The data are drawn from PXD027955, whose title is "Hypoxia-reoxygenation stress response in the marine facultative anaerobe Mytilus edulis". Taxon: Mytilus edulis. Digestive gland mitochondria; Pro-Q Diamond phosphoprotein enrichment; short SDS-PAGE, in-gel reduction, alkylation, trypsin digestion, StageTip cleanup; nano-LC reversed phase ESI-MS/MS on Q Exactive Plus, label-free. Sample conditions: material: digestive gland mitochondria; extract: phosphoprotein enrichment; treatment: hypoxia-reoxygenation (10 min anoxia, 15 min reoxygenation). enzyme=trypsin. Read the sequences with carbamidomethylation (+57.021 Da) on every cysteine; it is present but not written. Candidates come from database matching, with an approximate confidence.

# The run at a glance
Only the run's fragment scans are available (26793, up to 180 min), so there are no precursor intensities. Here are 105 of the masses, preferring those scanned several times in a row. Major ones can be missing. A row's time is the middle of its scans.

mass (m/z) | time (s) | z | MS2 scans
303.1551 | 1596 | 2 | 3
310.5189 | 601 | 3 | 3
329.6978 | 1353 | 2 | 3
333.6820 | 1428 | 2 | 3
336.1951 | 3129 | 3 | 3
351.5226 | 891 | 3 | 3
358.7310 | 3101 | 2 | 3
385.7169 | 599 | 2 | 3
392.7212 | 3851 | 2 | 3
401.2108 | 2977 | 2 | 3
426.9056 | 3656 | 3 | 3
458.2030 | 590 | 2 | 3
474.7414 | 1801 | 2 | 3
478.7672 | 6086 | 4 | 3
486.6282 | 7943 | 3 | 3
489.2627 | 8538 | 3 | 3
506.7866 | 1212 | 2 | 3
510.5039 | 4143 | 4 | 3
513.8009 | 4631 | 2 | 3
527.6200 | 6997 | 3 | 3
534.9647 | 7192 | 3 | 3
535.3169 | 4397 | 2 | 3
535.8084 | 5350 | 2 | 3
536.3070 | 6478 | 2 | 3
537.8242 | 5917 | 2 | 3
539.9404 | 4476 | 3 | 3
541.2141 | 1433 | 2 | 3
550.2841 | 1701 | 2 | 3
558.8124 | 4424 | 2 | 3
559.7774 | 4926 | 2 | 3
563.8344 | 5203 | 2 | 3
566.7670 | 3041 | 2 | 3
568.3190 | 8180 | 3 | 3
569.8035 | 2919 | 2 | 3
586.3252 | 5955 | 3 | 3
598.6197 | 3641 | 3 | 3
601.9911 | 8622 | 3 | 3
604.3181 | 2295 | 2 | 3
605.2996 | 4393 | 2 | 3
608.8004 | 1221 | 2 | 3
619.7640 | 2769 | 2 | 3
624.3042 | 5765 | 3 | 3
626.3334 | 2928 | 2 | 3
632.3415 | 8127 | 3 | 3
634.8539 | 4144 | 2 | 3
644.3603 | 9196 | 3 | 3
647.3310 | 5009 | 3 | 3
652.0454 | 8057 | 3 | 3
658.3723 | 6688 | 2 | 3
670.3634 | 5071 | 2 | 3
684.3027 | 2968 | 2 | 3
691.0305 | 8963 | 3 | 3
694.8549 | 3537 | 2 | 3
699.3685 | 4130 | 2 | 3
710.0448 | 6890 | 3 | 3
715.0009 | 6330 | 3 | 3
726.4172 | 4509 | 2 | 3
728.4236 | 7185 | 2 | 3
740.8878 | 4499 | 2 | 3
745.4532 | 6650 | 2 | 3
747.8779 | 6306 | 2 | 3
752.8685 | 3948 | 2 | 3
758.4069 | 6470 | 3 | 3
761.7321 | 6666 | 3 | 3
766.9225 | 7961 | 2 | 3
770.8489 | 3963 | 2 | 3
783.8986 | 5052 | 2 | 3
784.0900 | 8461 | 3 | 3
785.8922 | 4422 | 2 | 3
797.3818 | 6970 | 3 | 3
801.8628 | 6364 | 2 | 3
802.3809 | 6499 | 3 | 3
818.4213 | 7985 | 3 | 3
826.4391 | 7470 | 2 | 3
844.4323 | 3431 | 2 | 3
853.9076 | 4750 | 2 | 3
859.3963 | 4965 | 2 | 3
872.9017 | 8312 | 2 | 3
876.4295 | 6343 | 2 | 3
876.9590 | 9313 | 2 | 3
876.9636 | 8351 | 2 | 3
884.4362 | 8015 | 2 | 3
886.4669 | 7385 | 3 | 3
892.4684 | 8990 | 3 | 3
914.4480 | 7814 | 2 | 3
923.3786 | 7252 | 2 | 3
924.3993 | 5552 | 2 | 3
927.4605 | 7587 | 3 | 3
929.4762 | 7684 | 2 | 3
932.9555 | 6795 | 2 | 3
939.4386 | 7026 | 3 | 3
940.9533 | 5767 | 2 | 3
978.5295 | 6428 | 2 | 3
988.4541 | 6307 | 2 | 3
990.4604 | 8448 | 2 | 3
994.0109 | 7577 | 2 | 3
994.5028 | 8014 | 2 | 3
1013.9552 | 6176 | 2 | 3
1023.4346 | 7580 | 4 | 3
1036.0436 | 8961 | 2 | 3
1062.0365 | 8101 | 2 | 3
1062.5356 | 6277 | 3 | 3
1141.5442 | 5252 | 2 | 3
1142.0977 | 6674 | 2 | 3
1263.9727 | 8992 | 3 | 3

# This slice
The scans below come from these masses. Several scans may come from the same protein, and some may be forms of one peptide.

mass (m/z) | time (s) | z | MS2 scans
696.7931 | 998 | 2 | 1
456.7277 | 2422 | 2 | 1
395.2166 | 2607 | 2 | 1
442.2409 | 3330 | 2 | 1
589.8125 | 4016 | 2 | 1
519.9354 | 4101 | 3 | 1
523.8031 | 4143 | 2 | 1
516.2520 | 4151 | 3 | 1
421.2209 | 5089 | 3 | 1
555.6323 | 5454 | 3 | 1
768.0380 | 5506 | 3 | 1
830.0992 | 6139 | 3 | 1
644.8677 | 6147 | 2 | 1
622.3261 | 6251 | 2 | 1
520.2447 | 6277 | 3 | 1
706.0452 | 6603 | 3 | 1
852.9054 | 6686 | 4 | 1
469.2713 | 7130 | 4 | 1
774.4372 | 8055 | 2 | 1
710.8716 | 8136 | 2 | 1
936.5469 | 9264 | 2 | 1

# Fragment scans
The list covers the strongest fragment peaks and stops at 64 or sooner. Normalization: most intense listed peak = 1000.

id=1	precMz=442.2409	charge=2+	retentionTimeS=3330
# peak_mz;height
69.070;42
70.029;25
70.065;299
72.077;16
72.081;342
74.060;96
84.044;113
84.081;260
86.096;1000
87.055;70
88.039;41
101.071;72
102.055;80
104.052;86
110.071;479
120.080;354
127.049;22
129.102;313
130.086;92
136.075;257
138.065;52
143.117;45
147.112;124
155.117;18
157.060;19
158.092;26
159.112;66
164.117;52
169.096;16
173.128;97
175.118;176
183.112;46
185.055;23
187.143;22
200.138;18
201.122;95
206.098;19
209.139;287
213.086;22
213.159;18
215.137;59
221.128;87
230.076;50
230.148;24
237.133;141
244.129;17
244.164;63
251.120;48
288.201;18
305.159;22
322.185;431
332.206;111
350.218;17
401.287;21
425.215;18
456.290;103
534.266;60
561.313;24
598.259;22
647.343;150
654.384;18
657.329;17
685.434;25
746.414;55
Identified fragments: 175.118: y1+, 322.185: y2+, 534.266: y4+, 647.343: y5+, 746.414: y6+, 237.133: b2+, 350.218: b3+, 158.092: y1-NH3+, 305.159: y2-NH3+, 332.206: b3-H2O+, 209.139: a2+, 213.086: int. PD, 213.159: int. VL, 70.065: imm(P), 72.081: imm(V), 86.096: imm(L/I), 88.039: imm(D), 110.071: imm(H), 120.080: imm(F)
Proposed peptide: HVLPDFR
Assignment confidence: firm, 99%

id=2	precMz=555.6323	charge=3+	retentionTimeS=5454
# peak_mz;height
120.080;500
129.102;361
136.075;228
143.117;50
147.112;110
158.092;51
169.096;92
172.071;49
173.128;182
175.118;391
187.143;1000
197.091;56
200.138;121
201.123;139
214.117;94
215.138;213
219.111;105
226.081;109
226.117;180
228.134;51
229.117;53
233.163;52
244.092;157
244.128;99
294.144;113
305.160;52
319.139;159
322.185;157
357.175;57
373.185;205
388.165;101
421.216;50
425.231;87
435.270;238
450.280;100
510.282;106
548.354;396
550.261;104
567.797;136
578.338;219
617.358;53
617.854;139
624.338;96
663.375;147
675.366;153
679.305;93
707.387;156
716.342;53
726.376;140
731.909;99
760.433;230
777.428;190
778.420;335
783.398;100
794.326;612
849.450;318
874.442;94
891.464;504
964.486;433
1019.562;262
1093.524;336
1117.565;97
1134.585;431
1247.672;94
Identified fragments: 175.118: y1+, 322.185: y2+, 435.270: y3+, 548.354: y4+, 663.375: y5+, 777.428: y6+, 891.464: y7+, 1019.562: y8+, 510.282: y8++, 1134.585: y9+, 567.797: y9++, 1247.672: y10+, 624.338: y10++, 726.376: y12++, 783.398: y13++, 214.117: b2+, 158.092: y1-NH3+, 305.160: y2-NH3+, 874.442: y7-NH3+, 1117.565: y9-NH3+, 197.091: b2-NH3+, 550.261: b10-H2O++, 319.139: int. NGF, 120.080: imm(F)
Proposed peptide: VNGFIDKNNDLLFR
Assignment confidence: firm, 99%

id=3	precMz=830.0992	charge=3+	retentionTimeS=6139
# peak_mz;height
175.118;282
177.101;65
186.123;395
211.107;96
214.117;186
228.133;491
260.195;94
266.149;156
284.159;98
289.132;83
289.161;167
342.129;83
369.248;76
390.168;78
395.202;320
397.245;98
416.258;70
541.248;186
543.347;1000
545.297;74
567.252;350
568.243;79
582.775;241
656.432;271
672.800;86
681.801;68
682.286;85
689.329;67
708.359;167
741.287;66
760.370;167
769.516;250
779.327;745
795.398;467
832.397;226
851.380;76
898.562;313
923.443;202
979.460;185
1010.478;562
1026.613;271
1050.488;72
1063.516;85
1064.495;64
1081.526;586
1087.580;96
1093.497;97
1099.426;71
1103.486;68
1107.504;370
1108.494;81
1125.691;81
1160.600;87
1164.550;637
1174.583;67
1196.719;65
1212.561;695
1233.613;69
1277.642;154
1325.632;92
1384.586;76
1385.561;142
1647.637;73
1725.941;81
Identified fragments: 260.195: y2+, 543.347: y5+, 656.432: y6+, 769.516: y7+, 898.562: y8+, 1026.613: y9+, 1125.691: y10+, 1196.719: y11+, 1725.941: y16+, 228.133: b2+, 1103.486: b9+, 681.801: b12++, 211.107: b2-NH3+, 672.800: b12-H2O++, 851.380: b15-NH3++, 266.149: int. PSV-H2O, 284.159: int. PSV, 342.129: int. PED, 397.245: int. LPSV
Proposed peptide: VQVM[+15.9949]CKPEDTSAVQELLPSVIK picked at isotope +1
Assignment confidence: firm, 99%

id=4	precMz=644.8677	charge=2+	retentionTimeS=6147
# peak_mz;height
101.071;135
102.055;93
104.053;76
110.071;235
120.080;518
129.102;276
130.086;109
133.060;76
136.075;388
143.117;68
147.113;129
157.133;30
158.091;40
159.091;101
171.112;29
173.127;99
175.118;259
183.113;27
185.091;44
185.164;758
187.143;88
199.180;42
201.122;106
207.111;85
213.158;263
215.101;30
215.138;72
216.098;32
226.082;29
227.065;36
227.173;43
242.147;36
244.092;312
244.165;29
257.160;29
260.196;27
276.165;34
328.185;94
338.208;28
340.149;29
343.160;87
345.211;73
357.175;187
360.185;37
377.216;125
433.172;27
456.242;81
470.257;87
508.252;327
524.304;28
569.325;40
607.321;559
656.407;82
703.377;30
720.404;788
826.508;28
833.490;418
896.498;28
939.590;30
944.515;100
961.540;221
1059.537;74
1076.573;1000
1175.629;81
Identified fragments: 175.118: y1+, 276.165: y2+, 377.216: y3+, 508.252: y4+, 607.321: y5+, 720.404: y6+, 833.490: y7+, 961.540: y8+, 1076.573: y9+, 1175.629: y10+, 213.158: b2+, 328.185: b3+, 456.242: b4+, 569.325: b5+, 158.091: y1-NH3+, 360.185: y3-NH3+, 703.377: y6-NH3+, 944.515: y8-NH3+, 1059.537: y9-NH3+, 185.164: a2+, 199.180: int. LL-CO, 215.101: int. VD, 216.098: int. DQ-CO, 227.173: int. LL, 242.147: int. QL, 244.092: int. DQ, 343.160: int. VDQ, 357.175: int. DQL, 470.257: int. DQLL, 101.071: imm(Q), 104.053: imm(M)
Proposed peptide: LVDQLLVMTTR
Assignment confidence: firm, 99%

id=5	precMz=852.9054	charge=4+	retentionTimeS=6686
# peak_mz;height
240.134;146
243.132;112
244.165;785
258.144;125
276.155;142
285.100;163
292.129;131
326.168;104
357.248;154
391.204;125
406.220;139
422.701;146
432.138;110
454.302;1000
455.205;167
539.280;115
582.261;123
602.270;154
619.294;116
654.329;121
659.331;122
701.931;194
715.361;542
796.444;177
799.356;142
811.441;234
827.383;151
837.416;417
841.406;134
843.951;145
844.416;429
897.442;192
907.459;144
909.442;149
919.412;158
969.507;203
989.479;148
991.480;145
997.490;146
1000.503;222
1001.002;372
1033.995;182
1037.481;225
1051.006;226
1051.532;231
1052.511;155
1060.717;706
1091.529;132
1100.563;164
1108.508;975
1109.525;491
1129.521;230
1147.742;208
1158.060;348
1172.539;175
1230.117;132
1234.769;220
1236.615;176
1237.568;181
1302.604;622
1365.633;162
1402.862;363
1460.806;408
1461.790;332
Identified fragments: 276.155: y2+, 1037.481: y8+, 1108.508: y9+, 1236.615: y10+, 654.329: y11++, 897.442: y15++, 285.100: b2+, 455.205: b4+, 602.270: b5+, 715.361: b6+, 844.416: b7+, 422.701: b7++, 1172.539: b10+, 258.144: y2-H2O+, 1052.511: y18-H2O++, 1109.525: y19-H2O++, 799.356: b14-NH3++
Proposed peptide: HM[+15.9949]VAFIEQEANEKAEEIDAKAEEEFNIEK picked at isotope +1
Assignment confidence: good, 85%
Competing matches: other (speculative, 15%)

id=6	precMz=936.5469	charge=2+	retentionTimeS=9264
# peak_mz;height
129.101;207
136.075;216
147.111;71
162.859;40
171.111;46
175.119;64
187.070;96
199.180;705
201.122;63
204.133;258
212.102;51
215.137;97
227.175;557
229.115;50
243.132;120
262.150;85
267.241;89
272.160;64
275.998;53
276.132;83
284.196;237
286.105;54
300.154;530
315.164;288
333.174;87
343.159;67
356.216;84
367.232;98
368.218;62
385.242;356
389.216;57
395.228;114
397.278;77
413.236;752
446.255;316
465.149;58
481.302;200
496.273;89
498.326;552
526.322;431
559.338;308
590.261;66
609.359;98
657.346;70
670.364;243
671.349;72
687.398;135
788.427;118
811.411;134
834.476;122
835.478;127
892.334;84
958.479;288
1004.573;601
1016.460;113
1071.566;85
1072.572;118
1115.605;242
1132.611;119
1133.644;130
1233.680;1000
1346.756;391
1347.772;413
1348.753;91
Identified fragments: 147.111: y1+, 204.133: y2+, 333.174: y3+, 446.255: y4+, 559.338: y5+, 687.398: y6+, 834.476: y7+, 1004.573: y9+, 1132.611: y10+, 1233.680: y11+, 1346.756: y12+, 227.175: b2+, 356.216: b3+, 413.236: b4+, 526.322: b5+, 129.101: y1-H2O+, 315.164: y3-H2O+, 670.364: y6-NH3+, 1115.605: y10-NH3+, 395.228: b4-H2O+, 199.180: a2+, 385.242: a4+, 498.326: a5+, 171.111: int. GL, 187.070: int. EG, 215.137: int. IT, 243.132: int. LE, 276.132: int. FQ, 284.196: int. GLI, 300.154: int. LEG, 389.216: int. LFQ, 835.478: y7+ M+1
Proposed peptide: LLEGLITQGLFQLLEGK
Assignment confidence: firm, 99%

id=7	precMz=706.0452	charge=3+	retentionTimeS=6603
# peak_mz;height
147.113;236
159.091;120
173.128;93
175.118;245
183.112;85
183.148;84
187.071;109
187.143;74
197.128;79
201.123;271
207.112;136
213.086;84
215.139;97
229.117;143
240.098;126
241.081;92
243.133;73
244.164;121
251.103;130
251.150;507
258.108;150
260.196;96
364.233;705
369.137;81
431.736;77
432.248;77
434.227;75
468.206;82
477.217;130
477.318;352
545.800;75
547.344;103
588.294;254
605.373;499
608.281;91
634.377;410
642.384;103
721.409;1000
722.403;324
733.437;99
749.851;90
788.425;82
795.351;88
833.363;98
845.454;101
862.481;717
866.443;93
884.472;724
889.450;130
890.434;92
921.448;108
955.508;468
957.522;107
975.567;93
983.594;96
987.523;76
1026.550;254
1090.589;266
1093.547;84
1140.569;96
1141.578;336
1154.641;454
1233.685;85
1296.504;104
Identified fragments: 147.113: y1+, 260.196: y2+, 187.143: y3++, 547.344: y5+, 634.377: y6+, 721.409: y7+, 884.472: y8+, 955.508: y9+, 1026.550: y10+, 1141.578: y11+, 251.150: b2+, 364.233: b3+, 477.318: b4+, 605.373: b5+, 733.437: b6+, 862.481: b7+, 431.736: b7++, 975.567: b8+, 1090.589: b9+, 545.800: b9++, 434.227: y8-NH3++, 845.454: b7-NH3+, 173.128: int. SL-CO, 183.112: int. SL-H2O, 187.071: int. DA, 201.123: int. SL, 215.139: int. EL-CO, 229.117: int. LD, 240.098: int. QE-H2O, 243.133: int. EL, 251.103: int. YS, 258.108: int. QE
Proposed peptide: LHILQQELDAAYSSSSLLK
Assignment confidence: firm, 99%

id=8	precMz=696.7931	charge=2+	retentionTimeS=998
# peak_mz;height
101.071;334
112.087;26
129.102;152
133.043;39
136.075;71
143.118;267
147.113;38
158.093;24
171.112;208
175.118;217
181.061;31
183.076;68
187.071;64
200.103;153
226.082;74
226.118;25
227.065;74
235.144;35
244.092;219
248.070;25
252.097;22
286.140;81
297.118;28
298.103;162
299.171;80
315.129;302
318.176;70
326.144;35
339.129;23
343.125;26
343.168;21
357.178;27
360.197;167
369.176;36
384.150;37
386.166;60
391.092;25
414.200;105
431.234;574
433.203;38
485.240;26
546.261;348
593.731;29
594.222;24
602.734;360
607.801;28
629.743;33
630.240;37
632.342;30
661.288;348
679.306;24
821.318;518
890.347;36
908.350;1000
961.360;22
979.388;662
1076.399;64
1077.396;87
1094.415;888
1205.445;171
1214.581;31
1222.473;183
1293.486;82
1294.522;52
Identified fragments: 175.118: y1+, 360.197: y3+, 431.234: y4+, 546.261: y5+, 661.288: y6+, 821.318: y7+, 908.350: y8+, 979.388: y9+, 1094.415: y10+, 1222.473: y11+, 171.112: b2+, 299.171: b3+, 414.200: b4+, 158.093: y1-NH3+, 343.168: y3-NH3+, 890.347: y8-H2O+, 1076.399: y10-H2O+, 1077.396: y10-NH3+, 1205.445: y11-NH3+, 602.734: y11-H2O++, 143.118: a2+, 187.071: int. DA, 200.103: int. AQ, 244.092: int. QD, 248.070: int. SC, 315.129: int. AQD, 386.166: int. AQDA, 391.092: int. CDD, 101.071: imm(Q), 112.087: imm(R-NH3), 133.043: imm(C(cam))
Proposed peptide: VAQDASCDDAGQR
Assignment confidence: firm, 99%

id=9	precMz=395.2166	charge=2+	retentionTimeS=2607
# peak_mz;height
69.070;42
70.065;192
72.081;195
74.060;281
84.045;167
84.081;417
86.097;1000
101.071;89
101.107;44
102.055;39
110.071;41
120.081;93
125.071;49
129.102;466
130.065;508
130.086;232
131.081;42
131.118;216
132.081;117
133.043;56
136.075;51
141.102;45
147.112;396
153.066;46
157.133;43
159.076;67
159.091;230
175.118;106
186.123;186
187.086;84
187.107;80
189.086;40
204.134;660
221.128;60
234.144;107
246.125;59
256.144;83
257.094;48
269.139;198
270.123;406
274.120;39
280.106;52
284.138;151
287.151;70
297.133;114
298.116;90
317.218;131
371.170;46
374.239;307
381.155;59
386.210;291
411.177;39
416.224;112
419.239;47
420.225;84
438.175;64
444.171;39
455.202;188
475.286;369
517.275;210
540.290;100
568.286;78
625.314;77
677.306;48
Identified fragments: 147.112: y1+, 204.134: y2+, 317.218: y3+, 374.239: y4+, 475.286: y5+, 129.102: y1-H2O+, 130.086: y1-NH3+, 186.123: y2-H2O+, 187.107: y2-NH3+, 297.133: b2-H2O+, 298.116: b2-NH3+, 455.202: b4-H2O+, 568.286: b5-H2O+, 625.314: b6-H2O+, 101.071: a1+, 287.151: a2+, 386.210: precursor-H2O++, 131.081: int. TG-CO, 159.076: int. TG, 74.060: imm(T), 84.045: imm(Q-NH3), 84.081: imm(K-NH3), 86.097: imm(L/I), 101.107: imm(K), 159.091: imm(W)
Proposed peptide: QWTGLGK
Assignment confidence: firm, 99%

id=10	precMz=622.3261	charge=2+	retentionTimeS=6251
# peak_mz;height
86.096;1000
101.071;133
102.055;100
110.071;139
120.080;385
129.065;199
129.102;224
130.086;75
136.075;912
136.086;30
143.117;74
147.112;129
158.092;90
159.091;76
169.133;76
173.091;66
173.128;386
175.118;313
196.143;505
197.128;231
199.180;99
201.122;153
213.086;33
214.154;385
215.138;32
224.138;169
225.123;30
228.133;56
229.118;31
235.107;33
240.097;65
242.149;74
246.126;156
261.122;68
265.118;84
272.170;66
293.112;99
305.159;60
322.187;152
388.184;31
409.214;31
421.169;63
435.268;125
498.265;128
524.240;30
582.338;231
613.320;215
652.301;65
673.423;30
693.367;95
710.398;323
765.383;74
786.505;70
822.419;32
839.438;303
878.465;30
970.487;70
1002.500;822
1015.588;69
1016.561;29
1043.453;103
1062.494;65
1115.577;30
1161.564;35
Identified fragments: 175.118: y1+, 322.187: y2+, 435.268: y3+, 582.338: y4+, 710.398: y5+, 839.438: y6+, 1002.500: y7+, 1115.577: y8+, 242.149: b2+, 158.092: y1-NH3+, 305.159: y2-NH3+, 693.367: y5-NH3+, 822.419: y6-NH3+, 224.138: b2-H2O+, 225.123: b2-NH3+, 388.184: b3-NH3+, 101.071: a1+, 214.154: a2+, 613.320: precursor-H2O++, 265.118: int. YE-CO, 293.112: int. YE, 421.169: int. YEQ, 86.096: imm(L/I), 102.055: imm(E), 120.080: imm(F), 136.075: imm(Y)
Proposed peptide: QIYEQFLFR
Assignment confidence: firm, 99%

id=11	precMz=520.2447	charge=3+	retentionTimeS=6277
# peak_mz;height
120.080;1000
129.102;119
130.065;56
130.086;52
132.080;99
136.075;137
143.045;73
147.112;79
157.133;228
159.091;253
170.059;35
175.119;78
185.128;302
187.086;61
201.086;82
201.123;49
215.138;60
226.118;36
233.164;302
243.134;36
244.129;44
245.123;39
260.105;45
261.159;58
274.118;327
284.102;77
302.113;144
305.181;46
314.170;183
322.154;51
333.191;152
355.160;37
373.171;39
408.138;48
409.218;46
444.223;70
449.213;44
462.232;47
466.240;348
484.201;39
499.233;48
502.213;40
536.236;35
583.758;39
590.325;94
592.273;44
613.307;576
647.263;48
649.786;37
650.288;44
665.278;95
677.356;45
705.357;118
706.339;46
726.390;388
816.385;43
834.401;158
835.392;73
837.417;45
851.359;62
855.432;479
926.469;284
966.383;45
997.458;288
Identified fragments: 147.112: y1+, 333.191: y2+, 462.232: y3+, 590.325: y4+, 705.357: y5+, 834.401: y6+, 997.458: y7+, 499.233: y7++, 592.273: y8++, 649.786: y9++, 261.159: b2+, 129.102: y1-H2O+, 130.086: y1-NH3+, 444.223: y3-H2O+, 816.385: y6-H2O+, 583.758: y8-NH3++, 233.164: a2+, 355.160: int. EDK-H2O, 373.171: int. EDK, 408.138: int. YED, 502.213: int. EDKE, 536.236: int. YEDK, 120.080: imm(F), 136.075: imm(Y), 159.091: imm(W), 650.288: y9++ M+1
Proposed peptide: FLDWYEDKEWK
Assignment confidence: firm, 99%

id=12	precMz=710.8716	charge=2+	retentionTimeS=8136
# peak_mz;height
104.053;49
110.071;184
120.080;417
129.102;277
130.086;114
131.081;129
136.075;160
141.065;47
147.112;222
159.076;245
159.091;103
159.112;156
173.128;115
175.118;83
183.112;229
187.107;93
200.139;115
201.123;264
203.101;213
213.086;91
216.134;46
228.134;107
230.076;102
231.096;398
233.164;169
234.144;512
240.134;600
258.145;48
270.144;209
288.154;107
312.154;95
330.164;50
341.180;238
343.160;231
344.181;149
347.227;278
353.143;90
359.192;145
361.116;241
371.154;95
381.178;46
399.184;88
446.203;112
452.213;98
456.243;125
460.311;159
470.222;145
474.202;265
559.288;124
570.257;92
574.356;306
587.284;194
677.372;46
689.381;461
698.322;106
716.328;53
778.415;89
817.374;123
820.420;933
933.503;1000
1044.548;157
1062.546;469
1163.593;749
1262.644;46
Identified fragments: 147.112: y1+, 234.144: y2+, 347.227: y3+, 460.311: y4+, 574.356: y5+, 689.381: y6+, 820.420: y7+, 933.503: y8+, 1062.546: y9+, 1163.593: y10+, 159.076: b2+, 258.145: b3+, 359.192: b4+, 129.102: y1-H2O+, 130.086: y1-NH3+, 216.134: y2-H2O+, 141.065: b2-H2O+, 240.134: b3-H2O+, 341.180: b4-H2O+, 470.222: b5-H2O+, 131.081: a2+, 159.112: int. SV-CO, 173.128: int. VT-CO, 183.112: int. VT-H2O, 187.107: int. SV, 200.139: int. NL-CO, 201.123: int. VT, 203.101: int. TE-CO, 213.086: int. TE-H2O, 228.134: int. NL, 230.076: int. DN, 231.096: int. TE, 270.144: int. SVT-H2O, 288.154: int. SVT, 312.154: int. VTE-H2O, 330.164: int. VTE, 343.160: int. DNL, 344.181: int. TEL, 361.116: int. MDN, 456.243: int. DNLL, 474.202: int. LMDN, 104.053: imm(M)
Proposed peptide: ASVTELMDNLLSK
Assignment confidence: firm, 99%

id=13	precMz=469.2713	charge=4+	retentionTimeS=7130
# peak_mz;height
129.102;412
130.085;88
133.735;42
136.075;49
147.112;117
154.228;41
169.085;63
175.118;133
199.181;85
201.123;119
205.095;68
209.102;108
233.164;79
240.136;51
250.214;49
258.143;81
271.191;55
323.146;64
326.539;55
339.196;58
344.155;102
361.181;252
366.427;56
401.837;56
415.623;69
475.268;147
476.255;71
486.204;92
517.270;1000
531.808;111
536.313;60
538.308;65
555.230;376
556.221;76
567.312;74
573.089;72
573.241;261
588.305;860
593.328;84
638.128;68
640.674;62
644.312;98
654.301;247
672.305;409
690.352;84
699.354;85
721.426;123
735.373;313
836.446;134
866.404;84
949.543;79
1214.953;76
Identified fragments: 147.112: y1+, 593.328: y5+, 721.426: y6+, 836.446: y7+, 949.543: y8+, 475.268: y8++, 531.808: y9++, 699.354: b6+, 129.102: y1-H2O+, 130.085: y1-NH3+, 339.196: b3-H2O+, 567.312: b5-H2O+, 201.123: a2+
Proposed peptide: DLKLDNLLLDKEGFLK
Assignment confidence: good, 90%

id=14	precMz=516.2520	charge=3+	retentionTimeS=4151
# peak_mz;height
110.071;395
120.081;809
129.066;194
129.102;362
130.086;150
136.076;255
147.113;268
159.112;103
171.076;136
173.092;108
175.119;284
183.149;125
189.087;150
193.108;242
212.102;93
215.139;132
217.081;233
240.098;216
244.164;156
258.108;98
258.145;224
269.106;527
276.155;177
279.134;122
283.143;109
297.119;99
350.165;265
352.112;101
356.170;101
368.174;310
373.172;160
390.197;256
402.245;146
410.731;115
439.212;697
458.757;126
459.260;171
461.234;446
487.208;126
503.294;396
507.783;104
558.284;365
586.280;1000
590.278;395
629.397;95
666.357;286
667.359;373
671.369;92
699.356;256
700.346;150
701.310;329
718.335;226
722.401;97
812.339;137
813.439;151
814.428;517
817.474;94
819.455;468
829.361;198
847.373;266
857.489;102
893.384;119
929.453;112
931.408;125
Identified fragments: 147.113: y1+, 276.155: y2+, 390.197: y3+, 461.234: y4+, 590.278: y5+, 718.335: y6+, 847.373: y7+, 269.106: b2+, 368.174: b3+, 439.212: b4+, 586.280: b5+, 699.356: b6+, 129.102: y1-H2O+, 130.086: y1-NH3+, 258.145: y2-H2O+, 373.172: y3-NH3+, 701.310: y6-NH3+, 829.361: y7-H2O+, 350.165: b3-H2O+, 558.284: a5+, 671.369: a6+, 240.098: int. EQ-H2O, 258.108: int. EQ, 110.071: imm(H), 120.081: imm(F)
Proposed peptide: HMVAFIEQEANEK picked at isotope +1
Assignment confidence: firm, 99%

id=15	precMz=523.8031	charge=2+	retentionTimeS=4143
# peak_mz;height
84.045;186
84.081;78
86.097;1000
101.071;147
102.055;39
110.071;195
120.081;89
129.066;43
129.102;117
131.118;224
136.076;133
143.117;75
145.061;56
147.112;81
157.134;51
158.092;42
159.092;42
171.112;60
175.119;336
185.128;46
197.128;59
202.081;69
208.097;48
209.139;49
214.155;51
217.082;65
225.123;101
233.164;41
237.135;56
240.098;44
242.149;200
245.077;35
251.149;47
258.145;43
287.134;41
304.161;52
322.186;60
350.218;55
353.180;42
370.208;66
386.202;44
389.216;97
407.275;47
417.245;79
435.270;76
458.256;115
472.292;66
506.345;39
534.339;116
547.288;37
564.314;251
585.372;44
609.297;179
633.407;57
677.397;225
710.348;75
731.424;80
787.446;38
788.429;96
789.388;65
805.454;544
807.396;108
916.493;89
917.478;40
Identified fragments: 175.119: y1+, 304.161: y2+, 417.245: y3+, 564.314: y4+, 677.397: y5+, 805.454: y6+, 242.149: b2+, 370.208: b3+, 158.092: y1-NH3+, 287.134: y2-NH3+, 547.288: y4-NH3+, 787.446: y6-H2O+, 788.429: y6-NH3+, 916.493: y7-NH3+, 458.256: y7-H2O++, 225.123: b2-NH3+, 353.180: b3-NH3+, 214.155: a2+, 389.216: int. QIF, 84.045: imm(E-H2O), 86.097: imm(L/I), 101.071: imm(Q), 102.055: imm(E), 120.081: imm(F)
Proposed peptide: LQQIFIER
Assignment confidence: firm, 99%

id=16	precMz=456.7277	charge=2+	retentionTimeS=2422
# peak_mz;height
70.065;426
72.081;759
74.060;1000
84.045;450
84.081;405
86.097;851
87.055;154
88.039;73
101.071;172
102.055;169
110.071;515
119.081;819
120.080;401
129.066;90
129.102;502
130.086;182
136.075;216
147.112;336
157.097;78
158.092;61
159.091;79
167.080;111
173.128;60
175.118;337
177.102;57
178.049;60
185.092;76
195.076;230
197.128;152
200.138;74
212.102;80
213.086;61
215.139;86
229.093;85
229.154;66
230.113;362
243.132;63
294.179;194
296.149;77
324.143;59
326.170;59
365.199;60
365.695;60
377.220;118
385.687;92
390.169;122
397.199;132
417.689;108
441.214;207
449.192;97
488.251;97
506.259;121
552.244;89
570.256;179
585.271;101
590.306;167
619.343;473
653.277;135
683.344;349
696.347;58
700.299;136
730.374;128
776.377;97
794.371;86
Identified fragments: 147.112: y1+, 294.179: y2+, 441.214: y3+, 570.256: y4+, 683.344: y5+, 230.113: b2+, 129.102: y1-H2O+, 130.086: y1-NH3+, 377.220: y3-CH4SO+, 506.259: y4-CH4SO+, 552.244: y4-H2O+, 619.343: y5-CH4SO+, 794.371: y6-NH3+, 397.199: y6-H2O++, 212.102: b2-H2O+, 213.086: b2-NH3+, 326.170: b3-NH3+, 74.060: a1+, 390.169: int. LEM[+15.9949], 84.045: imm(E-H2O), 84.081: imm(K-NH3), 86.097: imm(L/I), 101.071: imm(Q), 102.055: imm(E), 120.080: imm(F)
Proposed peptide: TQLEM[+15.9949]FK
Assignment confidence: firm, 99%

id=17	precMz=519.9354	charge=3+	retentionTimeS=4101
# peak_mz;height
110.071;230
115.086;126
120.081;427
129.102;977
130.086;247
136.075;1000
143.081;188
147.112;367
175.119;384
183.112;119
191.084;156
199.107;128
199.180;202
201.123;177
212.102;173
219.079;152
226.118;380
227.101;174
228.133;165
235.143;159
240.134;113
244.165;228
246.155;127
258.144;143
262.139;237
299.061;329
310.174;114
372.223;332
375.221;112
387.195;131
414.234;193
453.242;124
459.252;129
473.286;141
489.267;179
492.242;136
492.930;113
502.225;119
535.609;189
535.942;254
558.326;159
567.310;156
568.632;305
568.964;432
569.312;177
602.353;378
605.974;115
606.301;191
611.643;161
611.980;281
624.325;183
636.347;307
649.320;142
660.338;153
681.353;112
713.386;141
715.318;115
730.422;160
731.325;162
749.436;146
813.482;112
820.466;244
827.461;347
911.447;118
Identified fragments: 147.112: y1+, 262.139: y2+, 375.221: y3+, 489.267: y4+, 602.353: y5+, 827.461: y7+, 414.234: y7++, 258.144: b2+, 129.102: y1-H2O+, 130.086: y1-NH3+, 713.386: y6-NH3+, 240.134: b2-H2O+, 502.225: b4-H2O+, 453.242: int. NPQI, 681.353: int. PQINID, 120.081: imm(F)
Proposed peptide: KEDFPNPQINIDK
Assignment confidence: firm, 99%

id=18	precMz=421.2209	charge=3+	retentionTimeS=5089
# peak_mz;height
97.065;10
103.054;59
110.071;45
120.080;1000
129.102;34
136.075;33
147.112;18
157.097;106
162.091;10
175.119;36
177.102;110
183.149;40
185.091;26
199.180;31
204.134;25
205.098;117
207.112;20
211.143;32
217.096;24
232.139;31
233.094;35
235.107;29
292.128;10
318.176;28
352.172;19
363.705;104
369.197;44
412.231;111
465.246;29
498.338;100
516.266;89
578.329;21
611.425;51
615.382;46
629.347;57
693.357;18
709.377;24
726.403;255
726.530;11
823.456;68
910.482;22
Identified fragments: 175.119: y1+, 232.139: y2+, 369.197: y3+, 516.266: y4+, 629.347: y5+, 726.403: y6+, 363.705: y6++, 823.456: y7+, 412.231: y7++, 910.482: y8+, 205.098: b2+, 709.377: y6-NH3+, 177.102: a2+, 157.097: int. SP-CO, 183.149: int. PL-CO, 185.091: int. SP, 207.112: int. FS-CO, 211.143: int. PL, 217.096: int. FS-H2O, 235.107: int. FS, 292.128: int. GFS, 110.071: imm(H), 120.080: imm(F)
Proposed peptide: FGFSPPLFHGR
Assignment confidence: firm, 99%
Probably co-isolated: FDIFNGK (2+, m/z 420.71): 147.112: y1+, 204.134: y2+, 318.176: y3+, 465.246: y4+, 578.329: y5+, 693.357: y6+

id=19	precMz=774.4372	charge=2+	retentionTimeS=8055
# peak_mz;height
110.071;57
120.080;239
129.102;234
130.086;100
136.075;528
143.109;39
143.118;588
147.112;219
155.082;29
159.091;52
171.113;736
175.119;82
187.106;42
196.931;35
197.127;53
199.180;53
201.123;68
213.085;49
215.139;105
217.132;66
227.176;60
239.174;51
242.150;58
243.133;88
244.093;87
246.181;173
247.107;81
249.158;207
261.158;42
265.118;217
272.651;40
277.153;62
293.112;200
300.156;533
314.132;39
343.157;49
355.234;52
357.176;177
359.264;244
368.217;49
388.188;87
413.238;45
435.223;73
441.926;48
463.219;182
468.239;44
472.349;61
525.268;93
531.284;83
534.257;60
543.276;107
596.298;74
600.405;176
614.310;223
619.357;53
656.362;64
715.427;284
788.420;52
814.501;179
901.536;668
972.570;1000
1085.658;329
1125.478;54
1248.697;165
Identified fragments: 147.112: y1+, 246.181: y2+, 359.264: y3+, 472.349: y4+, 600.405: y5+, 715.427: y6+, 814.501: y7+, 901.536: y8+, 972.570: y9+, 1085.658: y10+, 171.113: b2+, 300.156: b3+, 463.219: b4+, 129.102: y1-H2O+, 130.086: y1-NH3+, 143.118: a2+, 435.223: a4+, 187.106: int. SV, 199.180: int. LL-CO, 215.139: int. LE-CO, 227.176: int. LL, 242.150: int. QL, 243.133: int. LE, 244.093: int. DQ, 249.158: int. YL-CO, 265.118: int. EY-CO, 277.153: int. YL, 293.112: int. EY, 355.234: int. QLL, 357.176: int. DQL, 136.075: imm(Y)
Proposed peptide: GLEYLASVDQLLVK
Assignment confidence: firm, 99%

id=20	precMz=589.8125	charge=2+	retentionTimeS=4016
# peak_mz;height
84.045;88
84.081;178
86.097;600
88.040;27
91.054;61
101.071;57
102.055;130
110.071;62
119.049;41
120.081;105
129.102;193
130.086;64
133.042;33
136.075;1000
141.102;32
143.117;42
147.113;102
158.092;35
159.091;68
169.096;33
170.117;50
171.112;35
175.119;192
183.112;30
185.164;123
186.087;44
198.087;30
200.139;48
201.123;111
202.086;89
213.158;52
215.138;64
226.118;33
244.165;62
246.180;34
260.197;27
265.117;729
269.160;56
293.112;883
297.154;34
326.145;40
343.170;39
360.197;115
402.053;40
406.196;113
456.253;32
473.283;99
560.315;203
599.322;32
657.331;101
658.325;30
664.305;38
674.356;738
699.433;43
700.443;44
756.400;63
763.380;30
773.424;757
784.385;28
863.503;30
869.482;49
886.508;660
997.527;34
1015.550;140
Identified fragments: 175.119: y1+, 360.197: y3+, 473.283: y4+, 560.315: y5+, 674.356: y6+, 773.424: y7+, 886.508: y8+, 1015.550: y9+, 293.112: b2+, 406.196: b3+, 158.092: y1-NH3+, 343.170: y3-NH3+, 456.253: y4-NH3+, 657.331: y6-NH3+, 756.400: y7-NH3+, 869.482: y8-NH3+, 265.117: a2+, 143.117: int. LG-CO, 171.112: int. LG, 183.112: int. SL-H2O, 185.164: int. IV-CO, 186.087: int. GQ, 201.123: int. SL, 213.158: int. IV, 84.045: imm(E-H2O), 86.097: imm(L/I), 101.071: imm(Q), 102.055: imm(E), 136.075: imm(Y)
Proposed peptide: YEIVNSLGQR
Assignment confidence: firm, 99%

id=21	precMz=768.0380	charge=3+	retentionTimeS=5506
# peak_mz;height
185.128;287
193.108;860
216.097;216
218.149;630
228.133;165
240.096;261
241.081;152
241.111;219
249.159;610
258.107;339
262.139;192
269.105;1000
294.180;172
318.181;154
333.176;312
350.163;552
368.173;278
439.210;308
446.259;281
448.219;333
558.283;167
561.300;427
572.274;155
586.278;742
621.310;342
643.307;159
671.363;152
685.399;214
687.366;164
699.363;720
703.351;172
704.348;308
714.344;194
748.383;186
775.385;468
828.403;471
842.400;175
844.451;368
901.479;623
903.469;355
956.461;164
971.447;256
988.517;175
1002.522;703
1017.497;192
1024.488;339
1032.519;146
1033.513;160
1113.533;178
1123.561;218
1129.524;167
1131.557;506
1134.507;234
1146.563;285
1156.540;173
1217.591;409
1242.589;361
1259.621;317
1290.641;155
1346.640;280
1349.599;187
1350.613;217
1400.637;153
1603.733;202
Identified fragments: 218.149: y2+, 333.176: y3+, 446.259: y4+, 704.348: y6+, 775.385: y7+, 903.469: y8+, 1032.519: y9+, 1146.563: y10+, 1217.591: y11+, 1346.640: y12+, 1603.733: y14+, 1017.497: y18++, 269.105: b2+, 368.173: b3+, 439.210: b4+, 586.278: b5+, 699.363: b6+, 828.403: b7+, 956.461: b8+, 1156.540: b10+, 1129.524: y10-NH3+, 350.163: b3-H2O+, 241.111: a2+, 558.283: a5+, 671.363: a6+, 240.096: int. EQ-H2O, 258.107: int. EQ, 318.181: int. VAF, 1033.513: y9+ M+1
Proposed peptide: HMVAFIEQEANEKAEEIDAK
Assignment confidence: firm, 99%
Probably co-isolated: YLQETGPSVLWDK (2+, m/z 768.39): 262.139: y2+, 448.219: y3+, 561.300: y4+, 844.451: y7+, 901.479: y8+, 1002.522: y9+, 1131.557: y10+, 1259.621: y11+

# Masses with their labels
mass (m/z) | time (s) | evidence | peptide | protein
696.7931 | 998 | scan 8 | VAQDASCDDAGQR | protein kinase C (A0A8S3QU17)
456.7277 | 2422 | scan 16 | TQLEM[+15.9949]FK | NDUFA10 (A0A8S3PP27)
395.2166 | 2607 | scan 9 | QWTGLGK | Phospholipid scramblase (A0A8S3U0V9)
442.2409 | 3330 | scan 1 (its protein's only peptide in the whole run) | HVLPDFR | TIR domain-containing protein (A0A8S3SU47) (rests on one peptide)
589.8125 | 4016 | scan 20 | YEIVNSLGQR | Phospholipid scramblase (A0A8S3U0V9)
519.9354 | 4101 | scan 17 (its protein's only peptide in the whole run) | KEDFPNPQINIDK | TPM domain-containing protein (A0A8S3U3J2) (rests on one peptide)
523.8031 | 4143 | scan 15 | LQQIFIER | MYO1 (A0A8S3TTT4)
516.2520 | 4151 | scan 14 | HMVAFIEQEANEK picked at isotope +1 | ATPeV1E (A0A8S3Q8I9)
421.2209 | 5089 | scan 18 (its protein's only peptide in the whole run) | FGFSPPLFHGR | Acyltransferase (A0A8S3SR36) (rests on one peptide)
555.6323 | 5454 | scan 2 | VNGFIDKNNDLLFR | MYO1 (A0A8S3TTT4)
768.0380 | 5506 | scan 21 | HMVAFIEQEANEKAEEIDAK | ATPeV1E (A0A8S3Q8I9)
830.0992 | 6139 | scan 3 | VQVM[+15.9949]CKPEDTSAVQELLPSVIK picked at isotope +1 | ATPeV1E (A0A8S3Q8I9)
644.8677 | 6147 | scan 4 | LVDQLLVMTTR | MYO1 (A0A8S3TTT4)
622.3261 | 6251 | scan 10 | QIYEQFLFR | MYO1 (A0A8S3TTT4)
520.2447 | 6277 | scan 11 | FLDWYEDKEWK | NDUFA10 (A0A8S3PP27)
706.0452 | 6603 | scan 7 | LHILQQELDAAYSSSSLLK | protein kinase C (A0A8S3QU17)
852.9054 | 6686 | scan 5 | HM[+15.9949]VAFIEQEANEKAEEIDAKAEEEFNIEK picked at isotope +1 | ATPeV1E (A0A8S3Q8I9)
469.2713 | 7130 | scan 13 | DLKLDNLLLDKEGFLK | protein kinase C (A0A8S3QU17)
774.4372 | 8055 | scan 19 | GLEYLASVDQLLVK | Phospholipid scramblase (A0A8S3U0V9)
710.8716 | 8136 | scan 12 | ASVTELMDNLLSK | MYO1 (A0A8S3TTT4)
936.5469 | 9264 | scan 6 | LLEGLITQGLFQLLEGK | ATPeV1E (A0A8S3Q8I9)

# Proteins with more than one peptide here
- Scans 2, 4, 10, 12 and 15: 5 peptides of MYO1 (MEDL_47296, A0A8S3TTT4). These scans cover residues 159-166, 276-289, 329-341, 389-397 and 681-691 of its 817 residues.
- Scans 3, 5, 6, 14 and 21: 5 peptides of ATPeV1E (MEDL_6893, A0A8S3Q8I9). These scans cover residues 14-42 and 115-153 of its 179 residues.
- Scans 7, 8 and 13: 3 peptides of protein kinase C (MEDL_14788, A0A8S3QU17). These scans cover residues 86-98, 179-197 and 690-705 of its 892 residues.
- Scans 9, 19 and 20: 3 peptides of Phospholipid scramblase (MEDL_49579, A0A8S3U0V9). These scans cover residues 45-58, 76-85 and 243-249 of its 302 residues.
- Scans 11 and 16: 2 peptides of NDUFA10 (MEDL_625, A0A8S3PP27). These scans cover residues 159-165 and 319-329 of its 336 residues.